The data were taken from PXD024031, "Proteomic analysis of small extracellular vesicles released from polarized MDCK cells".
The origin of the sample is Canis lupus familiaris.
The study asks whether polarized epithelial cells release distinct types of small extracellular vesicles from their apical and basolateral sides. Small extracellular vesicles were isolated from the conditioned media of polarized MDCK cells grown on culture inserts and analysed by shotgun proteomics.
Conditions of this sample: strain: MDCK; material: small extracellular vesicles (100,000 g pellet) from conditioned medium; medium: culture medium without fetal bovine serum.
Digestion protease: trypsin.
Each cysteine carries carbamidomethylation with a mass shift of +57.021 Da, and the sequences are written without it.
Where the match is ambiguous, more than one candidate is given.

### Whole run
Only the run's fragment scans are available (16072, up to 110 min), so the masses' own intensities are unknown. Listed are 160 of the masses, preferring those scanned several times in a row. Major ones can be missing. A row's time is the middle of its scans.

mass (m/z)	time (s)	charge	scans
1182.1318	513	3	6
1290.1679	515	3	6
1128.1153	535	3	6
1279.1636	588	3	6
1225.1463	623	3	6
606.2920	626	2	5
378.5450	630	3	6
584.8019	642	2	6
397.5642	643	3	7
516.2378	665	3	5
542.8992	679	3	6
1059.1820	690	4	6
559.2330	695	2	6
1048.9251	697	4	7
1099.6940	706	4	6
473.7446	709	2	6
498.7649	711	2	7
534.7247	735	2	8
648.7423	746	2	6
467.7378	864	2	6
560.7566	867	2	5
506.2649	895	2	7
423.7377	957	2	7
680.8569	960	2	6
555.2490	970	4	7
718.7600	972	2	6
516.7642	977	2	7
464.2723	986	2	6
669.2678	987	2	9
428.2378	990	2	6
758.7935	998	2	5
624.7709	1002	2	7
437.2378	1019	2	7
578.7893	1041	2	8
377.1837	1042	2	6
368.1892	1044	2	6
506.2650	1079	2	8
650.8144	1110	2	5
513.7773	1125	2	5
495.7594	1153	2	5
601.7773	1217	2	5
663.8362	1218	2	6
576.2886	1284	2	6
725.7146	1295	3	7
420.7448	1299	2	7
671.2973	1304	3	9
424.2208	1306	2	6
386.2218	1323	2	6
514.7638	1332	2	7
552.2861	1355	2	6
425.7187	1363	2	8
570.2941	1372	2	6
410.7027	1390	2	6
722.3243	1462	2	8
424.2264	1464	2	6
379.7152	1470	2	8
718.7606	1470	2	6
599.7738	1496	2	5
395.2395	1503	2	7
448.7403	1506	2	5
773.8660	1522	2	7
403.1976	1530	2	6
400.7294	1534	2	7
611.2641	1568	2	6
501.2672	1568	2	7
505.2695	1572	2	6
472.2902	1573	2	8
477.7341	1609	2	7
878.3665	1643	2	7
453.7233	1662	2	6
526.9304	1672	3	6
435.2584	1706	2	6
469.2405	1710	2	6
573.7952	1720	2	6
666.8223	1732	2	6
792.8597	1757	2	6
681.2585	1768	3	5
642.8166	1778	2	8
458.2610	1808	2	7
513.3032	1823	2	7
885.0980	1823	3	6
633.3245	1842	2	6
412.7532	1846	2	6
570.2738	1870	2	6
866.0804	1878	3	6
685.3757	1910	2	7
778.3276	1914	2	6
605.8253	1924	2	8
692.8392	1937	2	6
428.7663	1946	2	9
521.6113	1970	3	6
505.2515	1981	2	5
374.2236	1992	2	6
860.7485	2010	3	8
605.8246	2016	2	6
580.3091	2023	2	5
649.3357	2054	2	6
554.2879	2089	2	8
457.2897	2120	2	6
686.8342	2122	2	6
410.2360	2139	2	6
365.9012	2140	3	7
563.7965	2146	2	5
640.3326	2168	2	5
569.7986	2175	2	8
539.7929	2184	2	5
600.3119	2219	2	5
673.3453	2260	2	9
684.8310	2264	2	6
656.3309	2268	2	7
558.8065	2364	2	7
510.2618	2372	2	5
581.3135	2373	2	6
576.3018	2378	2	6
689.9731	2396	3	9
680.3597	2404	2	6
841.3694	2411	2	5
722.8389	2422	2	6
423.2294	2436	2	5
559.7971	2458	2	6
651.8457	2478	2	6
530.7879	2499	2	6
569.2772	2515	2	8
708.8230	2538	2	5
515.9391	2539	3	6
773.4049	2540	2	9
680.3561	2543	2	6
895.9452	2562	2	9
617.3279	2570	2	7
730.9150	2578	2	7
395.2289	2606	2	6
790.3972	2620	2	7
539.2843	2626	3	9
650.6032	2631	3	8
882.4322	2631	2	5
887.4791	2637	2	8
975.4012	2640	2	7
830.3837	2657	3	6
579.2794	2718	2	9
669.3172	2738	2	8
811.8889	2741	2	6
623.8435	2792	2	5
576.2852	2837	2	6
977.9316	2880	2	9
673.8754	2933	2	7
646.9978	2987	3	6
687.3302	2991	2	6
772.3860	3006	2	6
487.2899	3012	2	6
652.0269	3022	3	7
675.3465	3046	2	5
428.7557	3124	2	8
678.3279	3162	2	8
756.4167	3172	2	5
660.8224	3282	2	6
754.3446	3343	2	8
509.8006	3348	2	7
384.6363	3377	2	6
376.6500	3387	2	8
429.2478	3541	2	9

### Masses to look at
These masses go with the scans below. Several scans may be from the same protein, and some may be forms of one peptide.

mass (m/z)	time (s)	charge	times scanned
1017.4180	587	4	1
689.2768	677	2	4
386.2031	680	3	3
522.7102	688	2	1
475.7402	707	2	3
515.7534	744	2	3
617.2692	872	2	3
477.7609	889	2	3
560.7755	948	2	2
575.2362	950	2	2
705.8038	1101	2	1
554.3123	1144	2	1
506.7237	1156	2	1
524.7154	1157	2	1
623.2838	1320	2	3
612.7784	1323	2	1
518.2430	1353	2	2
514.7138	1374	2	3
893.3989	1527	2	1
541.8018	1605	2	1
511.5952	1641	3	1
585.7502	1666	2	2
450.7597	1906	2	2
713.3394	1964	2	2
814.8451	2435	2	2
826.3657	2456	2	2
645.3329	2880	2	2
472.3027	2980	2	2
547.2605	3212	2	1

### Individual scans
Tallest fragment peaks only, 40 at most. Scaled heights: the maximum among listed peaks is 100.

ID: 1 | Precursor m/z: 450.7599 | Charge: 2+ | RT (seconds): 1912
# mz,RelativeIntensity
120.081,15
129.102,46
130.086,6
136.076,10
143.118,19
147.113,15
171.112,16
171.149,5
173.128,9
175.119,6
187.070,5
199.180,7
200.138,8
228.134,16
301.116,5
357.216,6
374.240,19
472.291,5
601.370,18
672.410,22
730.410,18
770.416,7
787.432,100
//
Peak labels:
147.113 y1 +K
374.240 y3 +NI
601.370 y5 +NL
730.410 y6 +E
787.432 y7 +G
171.112 b2 +LG
129.102 y1-H2O
130.086 y1-NH3
357.216 y3-NH3
143.118 a2
187.070 int GE
200.138 int NL-CO
228.134 int NL
301.116 int GEN
Peptide matches:
  LGENLNIK (prob. 0.99)

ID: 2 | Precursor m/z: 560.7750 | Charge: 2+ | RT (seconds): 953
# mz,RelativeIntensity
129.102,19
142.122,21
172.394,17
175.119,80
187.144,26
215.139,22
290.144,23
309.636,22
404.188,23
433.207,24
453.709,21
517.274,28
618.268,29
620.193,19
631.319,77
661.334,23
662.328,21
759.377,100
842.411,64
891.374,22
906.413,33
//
Peak labels:
175.119 y1 +R
290.144 y2 +D
404.188 y3 +N
517.274 y4 +L
631.319 y5 +N
759.377 y6 +Q
906.413 y7 +M[Oxidation]
453.709 y7 2+
215.139 b2 +LT
842.411 y7-CH4SO
187.144 a2
Peptide matches:
  LTM[Oxidation]QNLNDR (prob. 0.65)
  ITM[Oxidation]QNLNDR (prob. 0.30)
The sequence fits with Ile and with Leu.

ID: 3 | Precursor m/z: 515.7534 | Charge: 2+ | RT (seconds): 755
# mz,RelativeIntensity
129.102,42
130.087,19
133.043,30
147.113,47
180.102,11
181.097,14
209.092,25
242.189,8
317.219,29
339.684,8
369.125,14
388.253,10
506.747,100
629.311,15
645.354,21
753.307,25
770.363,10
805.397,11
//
Peak labels:
147.113 y1 +K
317.219 y3 +GL
388.253 y4 +A
645.354 y6 +EQ
805.397 y7 +C
129.102 y1-H2O
130.087 y1-NH3
209.092 b2-NH3
369.125 b3-NH3
753.307 b7-H2O
506.747 parent-H2O 2+
133.043 Imm-C(cam)
Peptide matches:
  QPCEQAGLK (prob. 0.99)

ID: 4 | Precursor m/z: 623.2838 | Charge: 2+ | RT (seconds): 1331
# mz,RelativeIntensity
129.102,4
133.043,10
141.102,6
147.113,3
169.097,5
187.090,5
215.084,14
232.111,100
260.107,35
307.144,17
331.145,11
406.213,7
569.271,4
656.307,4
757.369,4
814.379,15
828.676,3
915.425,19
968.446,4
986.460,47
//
Peak labels:
147.113 y1 +K
307.144 y2 +C
406.213 y3 +V
569.271 y4 +Y
656.307 y5 +S
814.379 y7 +GT
915.425 y8 +T
986.460 y9 +A
260.107 b2 +CV
331.145 b3 +A
129.102 y1-H2O
968.446 y9-H2O
133.043 a1
232.111 a2
Peptide matches:
  CVATGTSYVCK (prob. 0.99)

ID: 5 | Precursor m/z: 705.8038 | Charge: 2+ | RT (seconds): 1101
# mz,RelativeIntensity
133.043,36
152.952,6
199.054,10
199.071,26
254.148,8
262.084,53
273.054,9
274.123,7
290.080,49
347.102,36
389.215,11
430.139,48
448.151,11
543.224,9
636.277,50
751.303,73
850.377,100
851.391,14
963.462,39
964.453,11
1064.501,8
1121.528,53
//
Peak labels:
389.215 y3 +NQK
636.277 y5 +CS
751.303 y6 +D
850.377 y7 +V
963.462 y8 +I
1064.501 y9 +T
1121.528 y10 +G
290.080 b2 +CE
347.102 b3 +G
448.151 b4 +T
430.139 b4-H2O
543.224 b5-H2O
133.043 a1
262.084 a2
Peptide matches:
  CEGTIVDCSNQK (prob. 0.99)

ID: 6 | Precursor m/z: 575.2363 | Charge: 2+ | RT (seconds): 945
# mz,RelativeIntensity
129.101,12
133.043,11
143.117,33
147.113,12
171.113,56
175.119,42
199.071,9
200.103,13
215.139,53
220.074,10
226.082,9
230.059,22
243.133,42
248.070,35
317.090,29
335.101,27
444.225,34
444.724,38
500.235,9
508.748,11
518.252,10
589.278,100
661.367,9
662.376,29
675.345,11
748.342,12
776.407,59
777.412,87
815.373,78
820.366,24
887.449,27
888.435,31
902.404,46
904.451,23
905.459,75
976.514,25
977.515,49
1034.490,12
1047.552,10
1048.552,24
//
Peak labels:
175.119 y1 +R
589.278 y5
815.373 y7 +PE
902.404 y8 +S
248.070 b2 +CS
335.101 b3 +S
230.059 b2-H2O
317.090 b3-H2O
133.043 a1
220.074 a2
Peptide matches:
  CSSPEPMADR (prob. 0.90)

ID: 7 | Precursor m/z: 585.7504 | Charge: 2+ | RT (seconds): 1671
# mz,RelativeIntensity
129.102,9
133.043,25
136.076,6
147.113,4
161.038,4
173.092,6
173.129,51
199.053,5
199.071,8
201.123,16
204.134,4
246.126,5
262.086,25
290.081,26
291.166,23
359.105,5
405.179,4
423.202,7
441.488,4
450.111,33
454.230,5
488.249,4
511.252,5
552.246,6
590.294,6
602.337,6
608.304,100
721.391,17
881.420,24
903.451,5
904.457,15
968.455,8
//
Peak labels:
147.113 y1 +K
204.134 y2 +G
291.166 y3 +S
454.230 y4 +Y
511.252 y5 +G
608.304 y6 +P
721.391 y7 +L
881.420 y8 +C
290.081 b2 +CE
450.111 b3 +C
129.102 y1-H2O
590.294 y6-H2O
133.043 a1
262.086 a2
405.179 int PGYS
136.076 Imm-Y
Peptide matches:
  CECLPGYSGK (prob. 0.99)

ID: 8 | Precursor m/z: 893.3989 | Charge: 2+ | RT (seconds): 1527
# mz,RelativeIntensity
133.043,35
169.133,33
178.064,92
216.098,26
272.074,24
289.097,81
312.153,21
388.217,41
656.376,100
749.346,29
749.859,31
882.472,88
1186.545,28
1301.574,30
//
Peak labels:
656.376 y6
882.472 y8 +PE
1186.545 y11 +CGS
1301.574 y12 +D
749.346 y14 2+ +PV
289.097 b2 +CQ
272.074 b2-NH3
133.043 a1
312.153 int PVD
Peptide matches:
  CQPVDCGSPEPIQNGK (prob. 0.90)

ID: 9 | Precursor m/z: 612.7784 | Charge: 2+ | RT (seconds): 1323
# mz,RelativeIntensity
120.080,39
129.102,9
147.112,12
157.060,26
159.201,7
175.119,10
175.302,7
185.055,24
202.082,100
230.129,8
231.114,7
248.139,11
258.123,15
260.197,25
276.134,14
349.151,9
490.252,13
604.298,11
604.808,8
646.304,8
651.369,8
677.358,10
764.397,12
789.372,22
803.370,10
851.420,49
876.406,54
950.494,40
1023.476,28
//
Peak labels:
147.112 y1 +K
260.197 y2 +I
490.252 y4 +DD
789.372 y7 +NNA
876.406 y8 +S
1023.476 y9 +F
202.082 b2 +SN
349.151 b3 +F
129.102 y1-H2O
185.055 b2-NH3
120.080 Imm-F
Peptide matches:
  SNFSNNADDIK (prob. 0.99)

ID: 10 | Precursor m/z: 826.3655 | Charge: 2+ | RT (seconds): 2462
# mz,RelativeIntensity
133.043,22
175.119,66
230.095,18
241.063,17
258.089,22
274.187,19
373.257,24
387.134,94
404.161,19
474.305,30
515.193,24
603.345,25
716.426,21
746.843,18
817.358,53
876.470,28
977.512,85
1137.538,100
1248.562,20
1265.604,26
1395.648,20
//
Peak labels:
175.119 y1 +R
274.187 y2 +V
373.257 y3 +V
474.305 y4 +T
603.345 y5 +E
716.426 y6 +L
876.470 y7 +C
977.512 y8 +T
1137.538 y9 +C
1265.604 y10 +Q
258.089 b2 +CP
387.134 b3 +E
515.193 b4 +Q
1248.562 y10-NH3
133.043 a1
230.095 a2
817.358 parent-H2O 2+
Peptide matches:
  CPEQCTCLETVVR (prob. 0.99)

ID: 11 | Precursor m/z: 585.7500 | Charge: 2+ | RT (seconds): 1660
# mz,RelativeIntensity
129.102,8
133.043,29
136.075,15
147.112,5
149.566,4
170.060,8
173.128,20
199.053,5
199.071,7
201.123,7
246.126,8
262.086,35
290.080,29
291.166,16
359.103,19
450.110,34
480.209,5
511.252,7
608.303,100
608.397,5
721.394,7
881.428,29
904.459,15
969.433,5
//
Same precursor as scan 7 and at about the same time. The peaks in common include scan 7's b2, b3, y1, y3, y5, y6, y7 and y8.
Peak labels:
147.112 y1 +K
291.166 y3 +SG
511.252 y5 +GY
608.303 y6 +P
721.394 y7 +L
881.428 y8 +C
290.080 b2 +CE
450.110 b3 +C
129.102 y1-H2O
133.043 a1
262.086 a2
136.075 Imm-Y
Peptide matches:
  CECLPGYSGK (prob. 0.99)

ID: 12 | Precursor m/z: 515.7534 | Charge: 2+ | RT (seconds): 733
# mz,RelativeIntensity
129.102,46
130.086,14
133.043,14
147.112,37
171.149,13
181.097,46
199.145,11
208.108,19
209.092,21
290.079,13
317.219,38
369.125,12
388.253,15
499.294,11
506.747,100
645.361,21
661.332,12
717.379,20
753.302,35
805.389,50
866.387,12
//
Same precursor as scan 3 and at about the same time. Shared peaks include scan 3's y1, y3, y4, y6 and y7.
Peak labels:
147.112 y1 +K
317.219 y3 +GL
388.253 y4 +A
645.361 y6 +EQ
805.389 y7 +C
129.102 y1-H2O
130.086 y1-NH3
499.294 y5-NH3
208.108 b2-H2O
209.092 b2-NH3
369.125 b3-NH3
753.302 b7-H2O
866.387 b8-H2O
506.747 parent-H2O 2+
290.079 int CE
133.043 Imm-C(cam)
Peptide matches:
  QPCEQAGLK (prob. 0.99)

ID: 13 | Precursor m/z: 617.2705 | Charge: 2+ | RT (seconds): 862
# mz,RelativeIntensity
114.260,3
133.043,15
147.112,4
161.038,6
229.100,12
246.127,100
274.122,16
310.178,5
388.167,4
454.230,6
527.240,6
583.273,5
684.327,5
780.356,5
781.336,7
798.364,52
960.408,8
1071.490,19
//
Peak labels: none
Peptide matches: unidentified

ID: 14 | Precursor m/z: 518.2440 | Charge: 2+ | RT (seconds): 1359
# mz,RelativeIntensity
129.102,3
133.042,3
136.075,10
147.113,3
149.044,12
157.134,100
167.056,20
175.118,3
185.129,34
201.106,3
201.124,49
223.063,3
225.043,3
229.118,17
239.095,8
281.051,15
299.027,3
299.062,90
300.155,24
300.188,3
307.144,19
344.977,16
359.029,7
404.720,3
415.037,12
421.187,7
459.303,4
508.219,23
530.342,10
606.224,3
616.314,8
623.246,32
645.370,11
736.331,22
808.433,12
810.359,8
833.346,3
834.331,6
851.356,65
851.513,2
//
Peak labels:
147.113 y1 +K
307.144 y2 +C
421.187 y3 +N
508.219 y4 +S
623.246 y5 +D
736.331 y6 +L
851.356 y7 +D
185.129 b2 +AL
300.155 b3 +D
129.102 y1-H2O
606.224 y5-NH3
833.346 y7-H2O
834.331 y7-NH3
157.134 a2
201.124 int LD-CO
229.118 int LD
133.042 Imm-C(cam)
Peptide matches:
  ALDLDSNCK (prob. 0.99)

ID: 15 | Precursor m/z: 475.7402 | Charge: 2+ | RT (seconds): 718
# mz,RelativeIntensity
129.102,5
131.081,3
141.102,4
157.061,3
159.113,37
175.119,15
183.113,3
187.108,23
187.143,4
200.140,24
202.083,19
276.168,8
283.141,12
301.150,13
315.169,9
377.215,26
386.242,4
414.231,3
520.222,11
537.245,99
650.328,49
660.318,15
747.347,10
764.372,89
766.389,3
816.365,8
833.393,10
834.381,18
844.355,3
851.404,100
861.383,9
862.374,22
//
Peak labels:
175.119 y1 +R
276.168 y2 +T
377.215 y3 +T
537.245 y4 +C
650.328 y5 +I
764.372 y6 +N
851.404 y7 +S
187.108 b2 +VS
301.150 b3 +N
414.231 b4 +I
520.222 y4-NH3
747.347 y6-NH3
833.393 y7-H2O
834.381 y7-NH3
283.141 b3-H2O
159.113 a2
386.242 a4
202.083 int SN
315.169 int SNI
Peptide matches:
  VSNICTTR (prob. 0.99)

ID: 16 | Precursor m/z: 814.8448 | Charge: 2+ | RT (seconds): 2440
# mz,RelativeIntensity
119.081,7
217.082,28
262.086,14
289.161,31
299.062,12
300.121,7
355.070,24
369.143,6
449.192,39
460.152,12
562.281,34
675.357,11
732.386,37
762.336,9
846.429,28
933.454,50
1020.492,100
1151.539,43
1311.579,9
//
Peak labels:
289.161 y3 +GGR
449.192 y4 +C
562.281 y5 +L
675.357 y6 +L
732.386 y7 +G
846.429 y8 +N
933.454 y9 +S
1020.492 y10 +S
1151.539 y11 +M
1311.579 y12 +C
217.082 b2 +TD
300.121 b3-H2O
460.152 b4-H2O
262.086 int TC
Peptide matches:
  TDTCMSSNGLLCGGR (prob. 0.99)

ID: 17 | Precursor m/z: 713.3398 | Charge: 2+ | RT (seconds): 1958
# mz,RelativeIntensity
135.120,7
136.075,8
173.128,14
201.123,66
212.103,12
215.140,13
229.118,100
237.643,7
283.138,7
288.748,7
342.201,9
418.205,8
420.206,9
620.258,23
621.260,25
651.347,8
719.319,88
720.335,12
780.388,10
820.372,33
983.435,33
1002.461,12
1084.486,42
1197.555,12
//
Peak labels:
420.206 y4
719.319 y7 +PSD
820.372 y8 +T
983.435 y9 +Y
1084.486 y10 +T
1197.555 y11 +I
229.118 b2 +VE
342.201 b3 +I
201.123 a2
215.140 int IT
136.075 Imm-Y
Peptide matches:
  VEITYTPSDGSEK (prob. 0.99)

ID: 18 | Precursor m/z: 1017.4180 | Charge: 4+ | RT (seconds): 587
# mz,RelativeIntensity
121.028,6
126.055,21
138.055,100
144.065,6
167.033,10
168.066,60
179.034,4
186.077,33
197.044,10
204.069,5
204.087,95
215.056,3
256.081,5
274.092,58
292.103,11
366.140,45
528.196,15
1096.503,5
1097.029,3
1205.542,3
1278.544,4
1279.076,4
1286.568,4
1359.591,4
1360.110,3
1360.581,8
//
Peak labels: none
Peptide matches: unidentified

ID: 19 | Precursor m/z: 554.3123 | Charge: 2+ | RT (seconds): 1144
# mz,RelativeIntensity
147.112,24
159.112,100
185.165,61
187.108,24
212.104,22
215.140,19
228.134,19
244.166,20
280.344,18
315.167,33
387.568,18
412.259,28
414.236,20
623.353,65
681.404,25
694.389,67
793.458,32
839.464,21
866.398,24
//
Peak labels:
147.112 y1 +K
244.166 y2 +P
412.259 y4 +PA
623.353 y6 +PN
694.389 y7 +A
793.458 y8 +V
187.108 b2 +SV
315.167 b3 +Q
414.236 b4 +V
159.112 a2
212.104 int PN
228.134 int VQ
Peptide matches:
  SVQVAPNPAPK (prob. 0.99)

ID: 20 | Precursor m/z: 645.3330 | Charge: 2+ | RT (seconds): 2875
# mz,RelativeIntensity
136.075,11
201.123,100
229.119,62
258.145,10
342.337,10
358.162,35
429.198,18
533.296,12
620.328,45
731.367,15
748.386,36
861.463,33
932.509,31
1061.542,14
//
Peak labels:
533.296 y5
620.328 y6 +S
748.386 y7 +Q
861.463 y8 +L
932.509 y9 +A
1061.542 y10 +E
229.119 b2 +DL
358.162 b3 +E
429.198 b4 +A
258.145 y2-H2O
731.367 y7-NH3
201.123 a2
Peptide matches:
  DLEALQSSGLEK (prob. 0.99)

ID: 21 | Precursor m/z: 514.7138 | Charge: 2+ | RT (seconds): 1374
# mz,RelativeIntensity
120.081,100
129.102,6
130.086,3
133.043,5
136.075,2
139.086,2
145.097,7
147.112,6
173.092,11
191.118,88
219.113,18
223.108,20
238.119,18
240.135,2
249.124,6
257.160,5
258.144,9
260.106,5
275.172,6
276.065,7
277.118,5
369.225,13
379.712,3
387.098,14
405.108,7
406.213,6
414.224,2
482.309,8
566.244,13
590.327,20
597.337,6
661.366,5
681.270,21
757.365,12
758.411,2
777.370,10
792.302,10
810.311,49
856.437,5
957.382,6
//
Peak labels:
147.112 y1 +K
275.172 y2 +Q
406.213 y3 +M
566.244 y4 +C
681.270 y5 +D
810.311 y6 +E
957.382 y7 +F
219.113 b2 +AF
129.102 y1-H2O
130.086 y1-NH3
257.160 y2-H2O
258.144 y2-NH3
792.302 y6-H2O
191.118 a2
249.124 int FE-CO
260.106 int MQ
276.065 int DC
277.118 int FE
387.098 int EDC-H2O
405.108 int EDC
120.081 Imm-F
133.043 Imm-C(cam)
Peptide matches:
  AFEDCMQK (prob. 0.99)
Likely co-fragmented peptide: TAVCDIPPR, 2+, precursor 514.76. Ions: b2 173.092, y3 369.225, y4 482.309, y5 597.337, y6 757.365, y7 856.437

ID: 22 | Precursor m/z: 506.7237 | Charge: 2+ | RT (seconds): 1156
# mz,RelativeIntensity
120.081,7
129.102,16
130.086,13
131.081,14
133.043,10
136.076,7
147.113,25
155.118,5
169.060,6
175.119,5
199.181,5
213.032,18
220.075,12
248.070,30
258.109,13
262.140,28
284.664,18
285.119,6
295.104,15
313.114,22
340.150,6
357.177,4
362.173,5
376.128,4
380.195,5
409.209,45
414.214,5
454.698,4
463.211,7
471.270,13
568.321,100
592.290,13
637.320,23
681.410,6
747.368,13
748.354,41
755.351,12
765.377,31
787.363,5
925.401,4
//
Peak labels:
147.113 y1 +K
262.140 y2 +D
409.209 y3 +F
637.320 y5 +EV
765.377 y6 +Q
925.401 y7 +C
463.211 y7 2+
248.070 b2 +SC
376.128 b3 +Q
129.102 y1-H2O
130.086 y1-NH3
747.368 y6-H2O
748.354 y6-NH3
454.698 y7-NH3 2+
220.075 a2
258.109 int QE
357.177 int QEV
362.173 int VFD
120.081 Imm-F
133.043 Imm-C(cam)
Peptide matches:
  SCQEVFDK (prob. 0.99)

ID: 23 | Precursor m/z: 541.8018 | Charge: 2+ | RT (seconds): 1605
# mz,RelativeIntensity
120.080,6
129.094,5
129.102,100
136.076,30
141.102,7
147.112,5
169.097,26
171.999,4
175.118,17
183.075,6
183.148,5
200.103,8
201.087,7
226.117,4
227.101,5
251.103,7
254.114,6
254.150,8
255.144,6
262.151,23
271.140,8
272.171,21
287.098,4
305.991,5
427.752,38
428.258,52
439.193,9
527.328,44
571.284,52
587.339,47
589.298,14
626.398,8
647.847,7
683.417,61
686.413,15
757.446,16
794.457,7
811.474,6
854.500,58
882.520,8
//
Peak labels:
175.118 y1 +R
272.171 y2 +P
428.258 y4 +GV
527.328 y5 +V
626.398 y6 +V
683.417 y7 +G
811.474 y8 +Q
882.520 y9 +A
201.087 b2 +EA
255.144 y2-NH3
794.457 y8-NH3
183.075 b2-H2O
254.114 b3-H2O
439.193 b5-H2O
254.150 int GVP
271.140 int AAQ
Peptide matches:
  EAAQGVVGVPR (prob. 0.99)

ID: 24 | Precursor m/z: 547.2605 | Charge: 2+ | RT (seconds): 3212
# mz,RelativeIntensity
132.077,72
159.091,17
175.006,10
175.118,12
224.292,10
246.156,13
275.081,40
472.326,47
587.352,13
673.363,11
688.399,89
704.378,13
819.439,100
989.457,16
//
Peak labels:
175.118 y1 +R
246.156 y2 +A
472.326 y4 +LL
587.352 y5 +D
688.399 y6 +T
819.439 y7 +M
275.081 b2 +NC
Peptide matches:
  NCMTDLLAR (prob. 0.99)

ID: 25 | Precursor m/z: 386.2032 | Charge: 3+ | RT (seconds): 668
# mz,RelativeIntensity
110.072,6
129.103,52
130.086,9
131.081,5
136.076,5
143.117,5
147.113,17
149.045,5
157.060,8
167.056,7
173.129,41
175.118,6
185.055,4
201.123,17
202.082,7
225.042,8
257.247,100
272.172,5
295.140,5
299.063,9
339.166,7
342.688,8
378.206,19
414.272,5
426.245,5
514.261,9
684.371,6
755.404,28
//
Peak labels:
147.113 y1 +K
514.261 y4 +HTE
684.371 y6 +GL
342.688 y6 2+
755.404 y7 +A
378.206 y7 2+
202.082 b2 +SN
129.103 y1-H2O
130.086 y1-NH3
185.055 b2-NH3
110.072 Imm-H
Peptide matches:
  SNTVAGLHTEK (prob. 0.99)

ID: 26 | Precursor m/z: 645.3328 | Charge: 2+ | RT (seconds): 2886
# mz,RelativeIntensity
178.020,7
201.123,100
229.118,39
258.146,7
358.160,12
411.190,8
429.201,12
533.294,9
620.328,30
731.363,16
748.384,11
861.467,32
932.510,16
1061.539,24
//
Same precursor as scan 20 and at about the same time. Shared peaks include scan 20's b3, b4, y5, y6, y7, y8, y9 and y10.
Peak labels:
533.294 y5
620.328 y6 +S
748.384 y7 +Q
861.467 y8 +L
932.510 y9 +A
1061.539 y10 +E
229.118 b2 +DL
358.160 b3 +E
429.201 b4 +A
258.146 y2-H2O
731.363 y7-NH3
411.190 b4-H2O
201.123 a2
Peptide matches:
  DLEALQSSGLEK (prob. 0.99)

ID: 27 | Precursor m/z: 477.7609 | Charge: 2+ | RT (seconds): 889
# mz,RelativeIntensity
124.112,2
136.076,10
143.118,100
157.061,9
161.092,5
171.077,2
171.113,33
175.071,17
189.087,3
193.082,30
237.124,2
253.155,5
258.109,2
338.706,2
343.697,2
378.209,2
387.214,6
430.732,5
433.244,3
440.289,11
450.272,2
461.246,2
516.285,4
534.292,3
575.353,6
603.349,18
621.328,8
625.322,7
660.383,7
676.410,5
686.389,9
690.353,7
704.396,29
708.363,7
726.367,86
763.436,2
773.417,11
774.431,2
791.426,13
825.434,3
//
Peak labels: none
Peptide matches: not identified

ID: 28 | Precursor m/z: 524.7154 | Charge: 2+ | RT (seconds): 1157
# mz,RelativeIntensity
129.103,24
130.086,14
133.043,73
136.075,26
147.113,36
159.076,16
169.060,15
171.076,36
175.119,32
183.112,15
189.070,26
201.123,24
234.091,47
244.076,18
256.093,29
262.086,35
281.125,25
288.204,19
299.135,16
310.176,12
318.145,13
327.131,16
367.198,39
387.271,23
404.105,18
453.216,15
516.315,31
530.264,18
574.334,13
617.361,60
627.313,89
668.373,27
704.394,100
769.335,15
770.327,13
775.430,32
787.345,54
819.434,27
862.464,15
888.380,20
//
Peak labels:
147.113 y1 +K
310.176 y2 +Y
367.198 y3 +G
530.264 y4 +Y
627.313 y5 +P
787.345 y6 +C
262.086 b2 +CT
129.103 y1-H2O
130.086 y1-NH3
244.076 b2-H2O
404.105 b3-H2O
133.043 a1
234.091 a2
318.145 int PYG
136.075 Imm-Y
Peptide matches:
  CTCPYGYK (prob. 0.99)
Likely co-fragmented peptide: EGSASTEVLR, 2+, precursor 524.77. Ions: y1 175.119, y2 288.204, y3 387.271, y4 516.315, y5 617.361, y6 704.394, y7 775.430, y8 862.464

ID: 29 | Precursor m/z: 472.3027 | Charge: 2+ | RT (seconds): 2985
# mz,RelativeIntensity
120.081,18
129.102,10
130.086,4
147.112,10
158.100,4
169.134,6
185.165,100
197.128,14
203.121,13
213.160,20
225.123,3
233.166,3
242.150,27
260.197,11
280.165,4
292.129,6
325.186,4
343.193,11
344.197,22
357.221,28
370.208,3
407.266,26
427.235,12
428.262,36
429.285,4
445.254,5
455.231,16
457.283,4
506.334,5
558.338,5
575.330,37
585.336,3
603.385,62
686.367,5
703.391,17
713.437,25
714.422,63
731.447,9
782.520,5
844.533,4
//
Peak labels:
147.112 y1 +K
260.197 y2 +L
407.266 y3 +F
506.334 y4 +V
603.385 y5 +P
731.447 y6 +Q
844.533 y7 +I
213.160 b2 +VI
129.102 y1-H2O
130.086 y1-NH3
714.422 y6-NH3
185.165 a2
169.134 int PV-CO
197.128 int PV
242.150 int IQ
325.186 int QPV
344.197 int PVF
457.283 int PVFL
120.081 Imm-F
Peptide matches:
  VIQPVFLK (prob. 0.99)

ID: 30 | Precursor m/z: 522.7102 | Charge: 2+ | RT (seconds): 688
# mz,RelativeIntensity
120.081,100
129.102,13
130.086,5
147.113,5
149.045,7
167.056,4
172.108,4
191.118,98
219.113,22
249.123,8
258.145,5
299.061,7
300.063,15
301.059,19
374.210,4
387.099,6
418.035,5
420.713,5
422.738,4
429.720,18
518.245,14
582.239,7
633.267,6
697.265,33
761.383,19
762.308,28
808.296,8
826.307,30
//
Against scan 21, the neutral mass is about 15.99 Da heavier. Shared peaks include that scan's b2 and y1. Shifted by that mass: that scan's y4 to 582.239, y5 to 697.265, y6 to 826.307.
Peak labels:
147.113 y1 +K
582.239 y4 +CM[Oxidation]Q
697.265 y5 +D
826.307 y6 +E
219.113 b2 +AF
129.102 y1-H2O
130.086 y1-NH3
258.145 y2-NH3
633.267 y5-CH4SO
762.308 y6-CH4SO
808.296 y6-H2O
191.118 a2
120.081 Imm-F
Peptide matches:
  AFEDCM[Oxidation]QK (prob. 0.99)

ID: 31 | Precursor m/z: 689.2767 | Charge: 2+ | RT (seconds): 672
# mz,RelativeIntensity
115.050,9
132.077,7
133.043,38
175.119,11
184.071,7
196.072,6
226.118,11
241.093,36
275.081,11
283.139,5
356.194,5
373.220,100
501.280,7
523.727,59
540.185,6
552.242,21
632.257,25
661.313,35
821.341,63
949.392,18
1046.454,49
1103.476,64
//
Peak labels:
175.119 y1 +R
373.220 y3 +PT
501.280 y4 +Q
661.313 y5 +C
821.341 y6 +C
949.392 y7 +Q
1046.454 y8 +P
523.727 y8 2+
1103.476 y9 +G
552.242 y9 2+
632.257 y10 2+ +C
115.050 b2 +GG
275.081 b3 +C
356.194 y3-NH3
540.185 b6-NH3
226.118 int PQ
283.139 int GPQ
133.043 Imm-C(cam)
Peptide matches:
  GGCGPQCCQPTR (prob. 0.99)

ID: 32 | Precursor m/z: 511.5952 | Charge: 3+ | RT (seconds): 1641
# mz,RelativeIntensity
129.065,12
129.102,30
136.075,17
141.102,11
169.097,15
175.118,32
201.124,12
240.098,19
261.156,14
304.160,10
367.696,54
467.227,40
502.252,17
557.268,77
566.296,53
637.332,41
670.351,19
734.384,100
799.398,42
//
Peak labels:
175.118 y1 +R
304.160 y2 +E
467.227 y3 +Y
566.296 y4 +V
637.332 y5 +A
734.384 y6 +P
367.696 y6 2+
557.268 b5
670.351 b6 +L
799.398 b7 +E
169.097 b2-NH3
136.075 Imm-Y
Peptide matches:
  KGQQDLEPAVYER (prob. 0.99)

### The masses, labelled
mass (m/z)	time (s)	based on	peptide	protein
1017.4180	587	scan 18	unlabelled	-
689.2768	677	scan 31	GGCGPQCCQPTR	SLIT3
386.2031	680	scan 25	SNTVAGLHTEK	APOB
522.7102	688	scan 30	AFEDCM[Oxidation]QK	ENTPD3
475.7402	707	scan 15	VSNICTTR	ITGB3
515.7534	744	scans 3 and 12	QPCEQAGLK	ENTPD3
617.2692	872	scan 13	unlabelled	-
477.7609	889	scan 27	unlabelled	-
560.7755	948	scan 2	LTM[Oxidation]QNLNDR (I or L uncertain)	-
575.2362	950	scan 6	CSSPEPMADR	SLIT3
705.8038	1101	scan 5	CEGTIVDCSNQK	SLIT3
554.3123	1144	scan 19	SVQVAPNPAPK	Cordon-bleu ubiquitin-like domain-containing protein (A0A8C0TMM2)
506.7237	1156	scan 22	SCQEVFDK	B4GAT1
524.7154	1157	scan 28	CTCPYGYK	SLIT3
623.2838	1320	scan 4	CVATGTSYVCK	SLIT3
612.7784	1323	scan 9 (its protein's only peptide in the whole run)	SNFSNNADDIK	CBX5 (rests on one peptide)
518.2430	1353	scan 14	ALDLDSNCK	STIP1
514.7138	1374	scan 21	AFEDCMQK	ENTPD3
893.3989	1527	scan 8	CQPVDCGSPEPIQNGK	C1S
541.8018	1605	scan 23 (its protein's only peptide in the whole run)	EAAQGVVGVPR	RNF149 (rests on one peptide)
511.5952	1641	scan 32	KGQQDLEPAVYER	PROM2
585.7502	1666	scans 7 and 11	CECLPGYSGK	SLIT3
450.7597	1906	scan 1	LGENLNIK	Isocitrate dehydrogenase [NADP] (A0A8C0S1K7)
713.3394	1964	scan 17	VEITYTPSDGSEK	Isocitrate dehydrogenase [NADP] (A0A8C0S1K7)
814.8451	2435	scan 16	TDTCMSSNGLLCGGR	ITGB3
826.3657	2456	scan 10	CPEQCTCLETVVR	SLIT3
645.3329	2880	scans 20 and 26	DLEALQSSGLEK	PROM2
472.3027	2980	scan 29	VIQPVFLK	REEP5
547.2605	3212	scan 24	NCMTDLLAR	REEP5

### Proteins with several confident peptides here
- Scans 1 and 17: 2 peptides of Isocitrate dehydrogenase [NADP] (A0A8C0S1K7). These scans cover residues 151-163 and 400-407 of its 413 residues.
- Scans 3, 12, 21 and 30: 2 peptides of apyrase (ENTPD3, A0A8C0RIZ1). These scans cover residues 8-16 and 112-119 of its 529 residues.
- Scans 4, 5, 6, 7, 10, 11, 28 and 31: 7 peptides of Slit homolog 3 protein (SLIT3, A0A8C0LQV8). These scans cover residues 505-516, 719-731, 878-887, 942-949, 1061-1070, 1383-1393 and 1480-1491 of its 1523 residues.
- Scans 15 and 16: 2 peptides of Integrin beta (ITGB3, A0A8C0S4J3). These scans cover residues 158-165 and 721-735 of its 919 residues.
- Scans 20, 26 and 32: 2 peptides of Prominin 2 (PROM2, A0A8I3MVD2). These scans cover residues 284-296 and 610-621 of its 839 residues.
- Scans 24 and 29: 2 peptides of Receptor expression-enhancing protein 5 (REEP5, A0A8P0TR99). These scans cover residues 435-443 and 558-565 of its 607 residues.